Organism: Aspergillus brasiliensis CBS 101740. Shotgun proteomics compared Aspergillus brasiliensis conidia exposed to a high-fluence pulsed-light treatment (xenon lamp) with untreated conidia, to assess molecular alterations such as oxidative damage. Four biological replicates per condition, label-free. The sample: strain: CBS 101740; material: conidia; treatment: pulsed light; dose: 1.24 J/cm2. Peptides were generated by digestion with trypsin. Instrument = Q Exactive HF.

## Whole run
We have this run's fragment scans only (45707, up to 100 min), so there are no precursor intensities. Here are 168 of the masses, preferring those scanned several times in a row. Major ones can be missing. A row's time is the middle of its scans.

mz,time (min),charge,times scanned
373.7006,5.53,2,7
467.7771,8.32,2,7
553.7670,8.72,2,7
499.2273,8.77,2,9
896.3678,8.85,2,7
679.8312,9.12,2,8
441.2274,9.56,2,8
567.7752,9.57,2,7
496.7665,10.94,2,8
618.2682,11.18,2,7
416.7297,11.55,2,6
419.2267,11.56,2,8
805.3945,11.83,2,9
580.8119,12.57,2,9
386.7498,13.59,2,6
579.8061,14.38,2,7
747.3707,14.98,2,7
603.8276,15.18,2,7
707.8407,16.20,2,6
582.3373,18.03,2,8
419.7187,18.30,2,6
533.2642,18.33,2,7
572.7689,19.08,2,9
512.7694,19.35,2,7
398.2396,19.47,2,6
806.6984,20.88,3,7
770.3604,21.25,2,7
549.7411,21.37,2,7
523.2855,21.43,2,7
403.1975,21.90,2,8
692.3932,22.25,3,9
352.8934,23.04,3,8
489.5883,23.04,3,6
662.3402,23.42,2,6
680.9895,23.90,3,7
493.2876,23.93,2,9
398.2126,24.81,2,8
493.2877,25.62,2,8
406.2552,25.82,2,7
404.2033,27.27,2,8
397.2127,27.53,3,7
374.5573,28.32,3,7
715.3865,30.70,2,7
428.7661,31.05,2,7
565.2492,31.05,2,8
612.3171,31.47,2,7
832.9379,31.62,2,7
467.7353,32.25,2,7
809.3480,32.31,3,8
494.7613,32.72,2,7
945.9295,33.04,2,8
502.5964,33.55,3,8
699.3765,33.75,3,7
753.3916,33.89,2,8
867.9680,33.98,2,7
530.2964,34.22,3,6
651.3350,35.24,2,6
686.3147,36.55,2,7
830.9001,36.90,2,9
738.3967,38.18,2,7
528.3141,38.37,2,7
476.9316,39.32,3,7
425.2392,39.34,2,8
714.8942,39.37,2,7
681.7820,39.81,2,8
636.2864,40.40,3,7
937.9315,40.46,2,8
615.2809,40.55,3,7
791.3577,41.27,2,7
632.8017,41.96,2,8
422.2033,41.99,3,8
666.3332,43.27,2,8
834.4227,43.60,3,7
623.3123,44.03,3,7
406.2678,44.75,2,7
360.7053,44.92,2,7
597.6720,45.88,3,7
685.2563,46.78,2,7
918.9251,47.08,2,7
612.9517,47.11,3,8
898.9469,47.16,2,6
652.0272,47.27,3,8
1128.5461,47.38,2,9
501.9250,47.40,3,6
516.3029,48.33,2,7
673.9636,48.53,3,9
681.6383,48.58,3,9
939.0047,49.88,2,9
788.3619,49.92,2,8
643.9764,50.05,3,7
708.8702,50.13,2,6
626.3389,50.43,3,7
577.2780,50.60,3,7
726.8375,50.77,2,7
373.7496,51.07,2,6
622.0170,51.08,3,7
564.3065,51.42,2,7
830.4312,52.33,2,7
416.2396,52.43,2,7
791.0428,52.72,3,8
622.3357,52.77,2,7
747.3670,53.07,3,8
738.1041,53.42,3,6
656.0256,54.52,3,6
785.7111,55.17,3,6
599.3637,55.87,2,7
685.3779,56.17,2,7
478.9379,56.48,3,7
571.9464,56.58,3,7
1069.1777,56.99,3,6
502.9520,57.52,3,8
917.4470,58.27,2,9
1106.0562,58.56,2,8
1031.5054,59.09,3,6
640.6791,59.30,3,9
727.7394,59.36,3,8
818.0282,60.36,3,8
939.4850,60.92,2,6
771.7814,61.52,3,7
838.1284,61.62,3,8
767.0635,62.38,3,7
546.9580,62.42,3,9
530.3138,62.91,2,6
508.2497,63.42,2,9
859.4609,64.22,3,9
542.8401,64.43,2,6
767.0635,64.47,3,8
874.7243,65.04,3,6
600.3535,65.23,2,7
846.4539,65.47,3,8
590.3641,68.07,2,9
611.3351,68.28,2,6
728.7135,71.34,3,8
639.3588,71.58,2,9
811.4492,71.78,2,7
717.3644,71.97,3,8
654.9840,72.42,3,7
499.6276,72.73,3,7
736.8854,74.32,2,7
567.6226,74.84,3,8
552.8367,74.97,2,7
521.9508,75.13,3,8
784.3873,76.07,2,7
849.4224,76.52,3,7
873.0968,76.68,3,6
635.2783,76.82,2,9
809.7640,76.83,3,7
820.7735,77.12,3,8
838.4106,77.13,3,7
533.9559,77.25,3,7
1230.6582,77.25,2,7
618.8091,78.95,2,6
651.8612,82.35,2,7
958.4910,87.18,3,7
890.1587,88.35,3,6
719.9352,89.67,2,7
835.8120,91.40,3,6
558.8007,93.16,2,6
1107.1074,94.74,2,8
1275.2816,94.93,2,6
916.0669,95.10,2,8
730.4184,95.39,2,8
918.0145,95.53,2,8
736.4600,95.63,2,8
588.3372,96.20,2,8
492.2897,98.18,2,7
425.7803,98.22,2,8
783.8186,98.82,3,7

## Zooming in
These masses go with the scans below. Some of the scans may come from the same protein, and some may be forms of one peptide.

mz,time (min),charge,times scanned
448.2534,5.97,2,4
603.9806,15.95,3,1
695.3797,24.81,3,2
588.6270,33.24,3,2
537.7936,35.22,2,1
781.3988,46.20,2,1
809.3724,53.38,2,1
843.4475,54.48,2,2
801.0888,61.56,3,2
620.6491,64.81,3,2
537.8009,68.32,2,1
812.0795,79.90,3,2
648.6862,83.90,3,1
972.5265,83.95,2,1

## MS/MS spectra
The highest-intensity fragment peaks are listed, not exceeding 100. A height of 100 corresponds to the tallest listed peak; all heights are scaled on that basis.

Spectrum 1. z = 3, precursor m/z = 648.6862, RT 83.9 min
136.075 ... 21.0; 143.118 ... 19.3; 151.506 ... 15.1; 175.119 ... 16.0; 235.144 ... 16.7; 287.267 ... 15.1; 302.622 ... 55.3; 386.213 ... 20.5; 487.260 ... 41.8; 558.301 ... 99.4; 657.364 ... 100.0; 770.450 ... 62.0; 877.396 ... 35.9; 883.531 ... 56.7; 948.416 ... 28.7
Annotation:
* 175.119 = y1
* 386.213 = y3
* 487.260 = y4
* 558.301 = y5
* 657.364 = y6
* 770.450 = y7
* 883.531 = y8
* 877.396 = b8
* 948.416 = b9
* 235.144 = a2
* 136.075 = imm. Y
Peptide call: VYGIEEADAILLVATNPR
Match confidence: confident, 99%
From: NADH-ubiquinone oxidoreductase 78 kDa subunit, mitochondrial (ASPBRDRAFT_131030, A0A1L9UC52)

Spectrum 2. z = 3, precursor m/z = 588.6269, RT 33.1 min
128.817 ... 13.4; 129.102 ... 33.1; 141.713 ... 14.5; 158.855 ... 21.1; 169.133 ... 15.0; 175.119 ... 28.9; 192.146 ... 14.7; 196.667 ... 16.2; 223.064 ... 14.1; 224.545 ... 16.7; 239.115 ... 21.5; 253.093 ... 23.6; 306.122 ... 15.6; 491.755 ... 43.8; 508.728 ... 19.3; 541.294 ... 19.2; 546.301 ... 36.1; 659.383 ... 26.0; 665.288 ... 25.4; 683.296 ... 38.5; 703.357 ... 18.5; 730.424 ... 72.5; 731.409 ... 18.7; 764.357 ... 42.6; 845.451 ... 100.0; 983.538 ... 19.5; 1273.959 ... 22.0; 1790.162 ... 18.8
Annotation:
* 175.119 = y1
* 546.301 = y5
* 659.383 = y6
* 730.424 = y7
* 845.451 = y8
* 491.755 = y9++
* 541.294 = y10++
* 239.115 = b2
* 683.296 = b6
* 665.288 = b6-H2O
* 764.357 = b7-H2O
* 508.728 = b9-H2O++
* 253.093 = HD internal
Peptide call: HTESIDVHDALGSNIR
Match confidence: confident, 99%
From: NADH-ubiquinone oxidoreductase 78 kDa subunit, mitochondrial (ASPBRDRAFT_131030, A0A1L9UC52)

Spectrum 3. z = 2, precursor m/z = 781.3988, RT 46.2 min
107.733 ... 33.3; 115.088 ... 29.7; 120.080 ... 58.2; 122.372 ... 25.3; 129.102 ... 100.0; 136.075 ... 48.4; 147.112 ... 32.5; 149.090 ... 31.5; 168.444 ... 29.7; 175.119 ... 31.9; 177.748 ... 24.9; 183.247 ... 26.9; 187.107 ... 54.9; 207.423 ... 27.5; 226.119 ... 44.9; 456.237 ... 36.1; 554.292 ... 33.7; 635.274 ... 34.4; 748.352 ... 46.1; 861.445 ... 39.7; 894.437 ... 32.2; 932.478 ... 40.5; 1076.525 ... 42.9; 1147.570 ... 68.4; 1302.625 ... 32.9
Annotation:
* 147.112 = y1
* 635.274 = y5
* 748.352 = y6
* 861.445 = y7
* 932.478 = y8
* 1076.525 = y10
* 1147.570 = y11
* 187.107 = b2
* 129.102 = y1-H2O
Peptide call: VSVEAGSALIQAC(cam)EK
Match confidence: confident, 99%
From: NADH-ubiquinone oxidoreductase 78 kDa subunit, mitochondrial (ASPBRDRAFT_131030, A0A1L9UC52)

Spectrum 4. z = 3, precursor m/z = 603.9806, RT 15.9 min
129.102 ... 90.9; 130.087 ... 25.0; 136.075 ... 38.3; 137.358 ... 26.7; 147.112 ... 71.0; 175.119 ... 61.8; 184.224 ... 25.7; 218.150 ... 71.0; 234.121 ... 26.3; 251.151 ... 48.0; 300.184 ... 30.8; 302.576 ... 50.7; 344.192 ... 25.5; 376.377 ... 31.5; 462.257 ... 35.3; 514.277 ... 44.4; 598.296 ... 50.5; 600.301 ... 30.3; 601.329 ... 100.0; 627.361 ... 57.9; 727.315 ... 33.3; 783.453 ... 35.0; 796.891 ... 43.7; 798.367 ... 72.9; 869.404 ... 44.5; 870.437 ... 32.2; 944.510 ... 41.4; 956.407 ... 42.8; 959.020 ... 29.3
Annotation:
* 147.112 = y1
* 218.150 = y2
* 598.296 = y5
* 798.367 = y7
* 869.404 = y8
* 514.277 = b4
* 627.361 = b5
* 783.453 = b7
* 796.891 = b15++
* 129.102 = y1-H2O
* 130.087 = y1-NH3
* 462.257 = b9-H2O++
Peptide call: RPM(ox)IIVGSAAAEHQDAK
Match confidence: confident, 99%
From: NADH-ubiquinone oxidoreductase 78 kDa subunit, mitochondrial (ASPBRDRAFT_131030, A0A1L9UC52)

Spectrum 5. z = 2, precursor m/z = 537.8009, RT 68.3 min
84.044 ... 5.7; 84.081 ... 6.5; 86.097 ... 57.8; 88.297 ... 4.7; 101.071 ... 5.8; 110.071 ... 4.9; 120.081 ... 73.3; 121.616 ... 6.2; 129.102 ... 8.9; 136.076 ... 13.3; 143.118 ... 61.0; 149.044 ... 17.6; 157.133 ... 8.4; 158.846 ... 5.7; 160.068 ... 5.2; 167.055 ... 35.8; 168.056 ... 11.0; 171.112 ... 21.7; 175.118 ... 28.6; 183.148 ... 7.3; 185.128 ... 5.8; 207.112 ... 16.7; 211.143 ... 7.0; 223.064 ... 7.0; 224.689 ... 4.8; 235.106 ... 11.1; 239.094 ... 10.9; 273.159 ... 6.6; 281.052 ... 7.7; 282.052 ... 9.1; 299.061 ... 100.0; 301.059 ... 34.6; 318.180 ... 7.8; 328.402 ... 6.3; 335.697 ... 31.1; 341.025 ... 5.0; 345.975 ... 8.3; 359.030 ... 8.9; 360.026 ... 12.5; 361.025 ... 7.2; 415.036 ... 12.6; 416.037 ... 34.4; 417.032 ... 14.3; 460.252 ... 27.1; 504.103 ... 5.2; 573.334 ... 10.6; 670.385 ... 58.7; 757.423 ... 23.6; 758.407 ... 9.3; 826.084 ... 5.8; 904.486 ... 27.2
Annotation:
* 175.118 = y1
* 460.252 = y4
* 573.334 = y5
* 670.385 = y6
* 335.697 = y6++
* 757.423 = y7
* 904.486 = y8
* 171.112 = b2
* 318.180 = b3
* 143.118 = a2
* 183.148 = PL-CO internal
* 207.112 = FS-CO internal
* 211.143 = PL internal
* 235.106 = FS internal
* 86.097 = imm. L/I
* 120.081 = imm. F
Peptide call: GIFSPLGLDR
Match confidence: confident, 99%
From: AB hydrolase-1 domain-containing protein (ASPBRDRAFT_118648, A0A1L9UTB7)

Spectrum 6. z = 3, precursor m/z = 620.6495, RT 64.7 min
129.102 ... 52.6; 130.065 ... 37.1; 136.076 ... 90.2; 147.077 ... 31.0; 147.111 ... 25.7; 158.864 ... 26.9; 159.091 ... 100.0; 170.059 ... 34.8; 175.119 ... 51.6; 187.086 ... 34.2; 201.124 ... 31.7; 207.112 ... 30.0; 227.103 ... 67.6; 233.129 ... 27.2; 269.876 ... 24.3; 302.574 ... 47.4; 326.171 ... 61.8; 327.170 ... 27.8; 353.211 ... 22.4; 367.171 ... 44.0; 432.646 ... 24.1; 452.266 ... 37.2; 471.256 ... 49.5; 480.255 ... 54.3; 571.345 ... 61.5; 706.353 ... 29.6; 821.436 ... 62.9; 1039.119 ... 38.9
Annotation:
* 147.111 = y1
* 571.345 = y5
* 821.436 = y7
* 367.171 = b4
* 480.255 = b5
* 706.353 = b7
* 129.102 = y1-H2O
* 326.171 = PEV internal
* 136.076 = imm. Y
* 159.091 = imm. W
Peptide call: TGAHIPEWFSYPEVVK
Match confidence: probable, 90%
From: Sulfate adenylyltransferase (MET3, A0A1L9V2V9)

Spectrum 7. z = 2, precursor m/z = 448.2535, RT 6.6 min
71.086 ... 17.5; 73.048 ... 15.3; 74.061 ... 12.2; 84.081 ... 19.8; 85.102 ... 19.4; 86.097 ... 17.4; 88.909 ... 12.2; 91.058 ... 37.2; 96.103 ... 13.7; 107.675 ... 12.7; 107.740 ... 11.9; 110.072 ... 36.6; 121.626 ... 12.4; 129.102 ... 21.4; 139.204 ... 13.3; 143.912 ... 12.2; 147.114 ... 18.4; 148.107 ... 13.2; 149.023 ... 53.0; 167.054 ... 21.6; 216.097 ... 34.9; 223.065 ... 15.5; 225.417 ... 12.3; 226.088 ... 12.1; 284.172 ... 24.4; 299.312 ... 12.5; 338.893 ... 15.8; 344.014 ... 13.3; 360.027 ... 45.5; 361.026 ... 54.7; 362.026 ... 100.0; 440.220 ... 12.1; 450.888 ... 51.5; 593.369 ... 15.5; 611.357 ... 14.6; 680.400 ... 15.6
Annotation:
* 147.114 = y1
* 284.172 = y2
* 593.369 = y5
* 680.400 = y6
* 216.097 = b2
* 129.102 = y1-H2O
* 74.061 = a1
* 84.081 = imm. K-NH3
* 86.097 = imm. L/I
* 110.072 = imm. H
Peptide call: TNSPLVHK
Match confidence: probable, 95%
From: NADH-ubiquinone oxidoreductase 78 kDa subunit, mitochondrial (ASPBRDRAFT_131030, A0A1L9UC52)

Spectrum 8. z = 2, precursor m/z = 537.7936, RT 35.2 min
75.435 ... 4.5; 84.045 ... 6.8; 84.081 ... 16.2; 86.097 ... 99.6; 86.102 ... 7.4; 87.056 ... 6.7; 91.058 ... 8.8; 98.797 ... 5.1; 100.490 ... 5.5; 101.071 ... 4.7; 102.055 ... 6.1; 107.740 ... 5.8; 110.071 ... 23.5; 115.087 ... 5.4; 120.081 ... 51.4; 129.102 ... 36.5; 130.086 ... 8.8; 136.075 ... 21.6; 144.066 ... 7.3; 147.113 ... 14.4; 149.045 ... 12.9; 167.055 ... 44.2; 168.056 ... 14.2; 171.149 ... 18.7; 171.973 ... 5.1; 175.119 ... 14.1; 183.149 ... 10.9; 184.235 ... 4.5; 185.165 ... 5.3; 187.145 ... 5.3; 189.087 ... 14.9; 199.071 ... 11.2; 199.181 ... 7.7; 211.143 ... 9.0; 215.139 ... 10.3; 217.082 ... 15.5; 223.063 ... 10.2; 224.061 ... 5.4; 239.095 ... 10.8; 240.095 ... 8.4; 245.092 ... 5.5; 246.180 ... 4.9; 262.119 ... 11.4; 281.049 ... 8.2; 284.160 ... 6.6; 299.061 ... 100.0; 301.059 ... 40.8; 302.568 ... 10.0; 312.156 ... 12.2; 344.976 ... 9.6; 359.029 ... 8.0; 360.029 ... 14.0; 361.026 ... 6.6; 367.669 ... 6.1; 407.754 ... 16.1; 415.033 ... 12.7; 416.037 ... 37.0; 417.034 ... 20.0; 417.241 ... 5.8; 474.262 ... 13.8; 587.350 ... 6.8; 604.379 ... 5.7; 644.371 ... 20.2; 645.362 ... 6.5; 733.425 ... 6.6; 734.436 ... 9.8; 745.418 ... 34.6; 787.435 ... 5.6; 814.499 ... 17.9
Annotation:
* 147.113 = y1
* 246.180 = y2
* 417.241 = y4
* 474.262 = y5
* 587.350 = y6
* 644.371 = y7
* 745.418 = y8
* 217.082 = b2
* 129.102 = y1-H2O
* 130.086 = y1-NH3
* 199.071 = b2-H2O
* 312.156 = b3-H2O
* 189.087 = a2
* 84.081 = imm. K-NH3
* 86.097 = imm. L/I
* 87.056 = imm. N
Peptide call: DTITGLGGNVK
Match confidence: confident, 99%
From: Non-structural maintenance of chromosomes element 4 (ASPBRDRAFT_74502, A0A1L9ULG7)

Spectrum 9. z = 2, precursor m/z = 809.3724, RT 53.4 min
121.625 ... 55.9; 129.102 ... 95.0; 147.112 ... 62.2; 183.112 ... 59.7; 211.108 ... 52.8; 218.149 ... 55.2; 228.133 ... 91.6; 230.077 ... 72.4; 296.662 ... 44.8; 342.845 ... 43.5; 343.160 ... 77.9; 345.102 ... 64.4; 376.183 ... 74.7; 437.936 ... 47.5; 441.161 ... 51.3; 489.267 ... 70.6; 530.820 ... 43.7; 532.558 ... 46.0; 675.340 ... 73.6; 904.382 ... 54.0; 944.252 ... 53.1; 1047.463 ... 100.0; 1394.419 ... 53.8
Annotation:
* 147.112 = y1
* 376.183 = y3
* 489.267 = y4
* 675.340 = y5
* 1047.463 = y8
* 228.133 = b2
* 343.160 = b3
* 129.102 = y1-H2O
* 211.108 = b2-NH3
* 441.161 = b4-NH3
* 230.077 = ND internal
* 345.102 = NDD internal
Peptide call: LNDDINEEWINDK
Match confidence: confident, 99%
From: NADH-ubiquinone oxidoreductase 78 kDa subunit, mitochondrial (ASPBRDRAFT_131030, A0A1L9UC52)

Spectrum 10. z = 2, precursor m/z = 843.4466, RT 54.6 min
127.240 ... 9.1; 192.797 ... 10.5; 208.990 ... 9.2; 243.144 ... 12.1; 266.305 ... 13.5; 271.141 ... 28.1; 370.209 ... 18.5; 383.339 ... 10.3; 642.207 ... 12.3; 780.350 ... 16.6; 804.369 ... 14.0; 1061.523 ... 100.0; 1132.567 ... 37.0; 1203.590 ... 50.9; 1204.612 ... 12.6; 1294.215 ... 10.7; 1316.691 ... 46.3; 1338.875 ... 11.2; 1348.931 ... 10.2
Annotation:
* 780.350 = y6
* 1061.523 = y9
* 1132.567 = y10
* 1203.590 = y11
* 1316.691 = y12
* 271.141 = b4
* 370.209 = b5
* 243.144 = a4
Peptide call: AGAAVIAAPIAPYEESR
Match confidence: probable, 90%
From: Sulfate adenylyltransferase (MET3, A0A1L9V2V9)

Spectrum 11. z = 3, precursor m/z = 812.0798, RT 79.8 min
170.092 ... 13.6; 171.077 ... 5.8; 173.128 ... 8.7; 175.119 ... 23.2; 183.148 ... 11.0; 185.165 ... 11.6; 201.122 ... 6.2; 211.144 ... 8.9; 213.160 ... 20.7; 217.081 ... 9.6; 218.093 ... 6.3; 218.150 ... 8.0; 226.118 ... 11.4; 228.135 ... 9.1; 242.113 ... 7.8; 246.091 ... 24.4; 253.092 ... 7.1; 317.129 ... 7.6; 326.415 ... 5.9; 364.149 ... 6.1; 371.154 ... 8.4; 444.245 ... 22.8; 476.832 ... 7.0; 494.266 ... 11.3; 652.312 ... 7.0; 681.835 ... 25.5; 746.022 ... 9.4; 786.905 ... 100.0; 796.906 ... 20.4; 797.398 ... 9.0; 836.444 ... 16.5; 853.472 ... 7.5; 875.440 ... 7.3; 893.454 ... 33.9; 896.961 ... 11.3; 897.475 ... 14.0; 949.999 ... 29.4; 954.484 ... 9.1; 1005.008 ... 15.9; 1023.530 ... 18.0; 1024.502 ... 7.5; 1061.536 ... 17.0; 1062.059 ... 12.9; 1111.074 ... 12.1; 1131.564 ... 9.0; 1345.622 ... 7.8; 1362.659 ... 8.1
Annotation:
* 175.119 = y1
* 494.266 = y8++
* 1362.659 = y11
* 681.835 = y11++
* 786.905 = y13++
* 836.444 = y14++
* 893.454 = y15++
* 949.999 = y16++
* 1023.530 = y17++
* 1131.564 = y19++
* 1345.622 = y11-NH3
* 242.113 = b3-H2O
* 371.154 = b4-H2O
* 183.148 = PL-CO internal
* 211.144 = PL internal
* 217.081 = SE internal
* 228.135 = LN internal
* 364.149 = SEF internal
Peptide call: ATSEFLNVPLPYDDIEALRDR
Match confidence: probable, 90%
From: NADH-ubiquinone oxidoreductase 78 kDa subunit, mitochondrial (ASPBRDRAFT_131030, A0A1L9UC52)

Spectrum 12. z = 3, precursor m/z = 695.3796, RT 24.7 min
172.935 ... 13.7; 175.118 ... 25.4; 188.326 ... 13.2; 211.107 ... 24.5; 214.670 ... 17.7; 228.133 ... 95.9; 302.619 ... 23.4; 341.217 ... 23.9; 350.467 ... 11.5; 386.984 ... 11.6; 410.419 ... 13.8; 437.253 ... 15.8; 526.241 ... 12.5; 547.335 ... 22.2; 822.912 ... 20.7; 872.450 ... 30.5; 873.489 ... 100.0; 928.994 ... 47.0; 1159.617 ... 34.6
Annotation:
* 175.118 = y1
* 547.335 = y4
* 873.489 = y8
* 437.253 = y8++
* 1159.617 = y11
* 822.912 = y15++
* 872.450 = y16++
* 928.994 = y17++
* 228.133 = b2
* 341.217 = b3
* 211.107 = b2-NH3
Peptide call: VQLVDQNKGTQPTGAPFKR
Match confidence: probable, 90%
From: NADH-ubiquinone oxidoreductase 78 kDa subunit, mitochondrial (ASPBRDRAFT_131030, A0A1L9UC52)

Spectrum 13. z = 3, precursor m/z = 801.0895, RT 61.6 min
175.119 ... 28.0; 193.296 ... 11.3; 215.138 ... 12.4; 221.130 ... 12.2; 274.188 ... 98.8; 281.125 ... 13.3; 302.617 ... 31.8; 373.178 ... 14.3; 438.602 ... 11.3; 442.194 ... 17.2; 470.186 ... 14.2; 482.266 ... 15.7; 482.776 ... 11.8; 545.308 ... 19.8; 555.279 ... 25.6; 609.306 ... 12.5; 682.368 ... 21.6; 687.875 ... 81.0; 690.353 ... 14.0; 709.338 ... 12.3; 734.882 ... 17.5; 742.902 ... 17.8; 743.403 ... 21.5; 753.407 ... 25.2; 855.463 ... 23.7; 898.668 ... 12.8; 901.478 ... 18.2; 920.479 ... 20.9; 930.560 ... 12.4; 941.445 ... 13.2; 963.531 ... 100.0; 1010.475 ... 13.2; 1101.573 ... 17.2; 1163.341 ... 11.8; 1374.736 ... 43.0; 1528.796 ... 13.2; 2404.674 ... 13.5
Annotation:
* 175.119 = y1
* 274.188 = y2
* 545.308 = y5
* 682.368 = y6
* 753.407 = y7
* 963.531 = y9
* 482.266 = y9++
* 1374.736 = y14
* 687.875 = y14++
* 901.478 = y18++
* 373.178 = b4
* 742.902 = y15-H2O++
* 743.403 = y15-NH3++
* 470.186 = b5-NH3
* 1010.475 = b10-NH3
* 920.479 = b19-NH3++
Peptide call: LGSDNLALDQPGGSLPIAHGVDVR
Match confidence: probable, 90%
From: NADH-ubiquinone oxidoreductase 78 kDa subunit, mitochondrial (ASPBRDRAFT_131030, A0A1L9UC52)

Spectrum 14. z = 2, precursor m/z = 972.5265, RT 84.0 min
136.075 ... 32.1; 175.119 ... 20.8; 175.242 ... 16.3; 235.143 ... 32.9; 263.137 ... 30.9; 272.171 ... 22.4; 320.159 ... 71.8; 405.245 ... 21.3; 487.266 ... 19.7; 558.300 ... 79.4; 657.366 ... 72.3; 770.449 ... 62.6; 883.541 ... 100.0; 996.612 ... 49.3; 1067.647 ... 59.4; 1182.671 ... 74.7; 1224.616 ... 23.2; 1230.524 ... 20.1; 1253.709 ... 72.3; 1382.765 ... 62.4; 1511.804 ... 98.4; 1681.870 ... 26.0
Same neutral mass as scan 1, in a different charge state and at about the same time. The peaks in common include scan 1's y1, y4, y5, y6, y7 and y8.
Annotation:
* 175.119 = y1
* 272.171 = y2
* 487.266 = y4
* 558.300 = y5
* 657.366 = y6
* 770.449 = y7
* 883.541 = y8
* 996.612 = y9
* 1067.647 = y10
* 1182.671 = y11
* 1253.709 = y12
* 1382.765 = y13
* 1511.804 = y14
* 263.137 = b2
* 320.159 = b3
* 235.143 = a2
* 136.075 = imm. Y
Peptide call: VYGIEEADAILLVATNPR
Match confidence: confident, 99%
From: NADH-ubiquinone oxidoreductase 78 kDa subunit, mitochondrial (ASPBRDRAFT_131030, A0A1L9UC52)

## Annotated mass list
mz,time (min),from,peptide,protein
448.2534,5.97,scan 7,TNSPLVHK,"NADH-ubiquinone oxidoreductase 78 kDa subunit, mitochondrial (A0A1L9UC52)"
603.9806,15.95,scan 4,RPM(ox)IIVGSAAAEHQDAK,"NADH-ubiquinone oxidoreductase 78 kDa subunit, mitochondrial (A0A1L9UC52)"
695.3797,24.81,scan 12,VQLVDQNKGTQPTGAPFKR,"NADH-ubiquinone oxidoreductase 78 kDa subunit, mitochondrial (A0A1L9UC52)"
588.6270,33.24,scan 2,HTESIDVHDALGSNIR,"NADH-ubiquinone oxidoreductase 78 kDa subunit, mitochondrial (A0A1L9UC52)"
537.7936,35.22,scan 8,DTITGLGGNVK,Non-structural maintenance of chromosomes element 4 (A0A1L9ULG7)
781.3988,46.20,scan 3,VSVEAGSALIQAC(cam)EK,"NADH-ubiquinone oxidoreductase 78 kDa subunit, mitochondrial (A0A1L9UC52)"
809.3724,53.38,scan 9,LNDDINEEWINDK,"NADH-ubiquinone oxidoreductase 78 kDa subunit, mitochondrial (A0A1L9UC52)"
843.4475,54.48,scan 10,AGAAVIAAPIAPYEESR,MET3
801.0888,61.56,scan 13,LGSDNLALDQPGGSLPIAHGVDVR,"NADH-ubiquinone oxidoreductase 78 kDa subunit, mitochondrial (A0A1L9UC52)"
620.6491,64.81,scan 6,TGAHIPEWFSYPEVVK,MET3
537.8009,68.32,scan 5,GIFSPLGLDR,AB hydrolase-1 domain-containing protein (A0A1L9UTB7)
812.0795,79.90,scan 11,ATSEFLNVPLPYDDIEALRDR,"NADH-ubiquinone oxidoreductase 78 kDa subunit, mitochondrial (A0A1L9UC52)"
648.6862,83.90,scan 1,VYGIEEADAILLVATNPR,"NADH-ubiquinone oxidoreductase 78 kDa subunit, mitochondrial (A0A1L9UC52)"
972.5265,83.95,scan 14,VYGIEEADAILLVATNPR,"NADH-ubiquinone oxidoreductase 78 kDa subunit, mitochondrial (A0A1L9UC52)"

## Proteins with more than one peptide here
- Scans 1, 2, 3, 4, 7, 9, 11, 12, 13 and 14: 9 peptides of NADH-ubiquinone oxidoreductase 78 kDa subunit, mitochondrial (ASPBRDRAFT_131030, A0A1L9UC52). These scans cover residues 43-57, 106-113, 251-266, 281-293, 366-389, 398-415, 476-492, 627-647 and 672-690 of its 737 residues.
- Scans 6 and 10: 2 peptides of Sulfate adenylyltransferase (MET3, A0A1L9V2V9). These scans cover residues 368-383 and 468-484 of its 574 residues.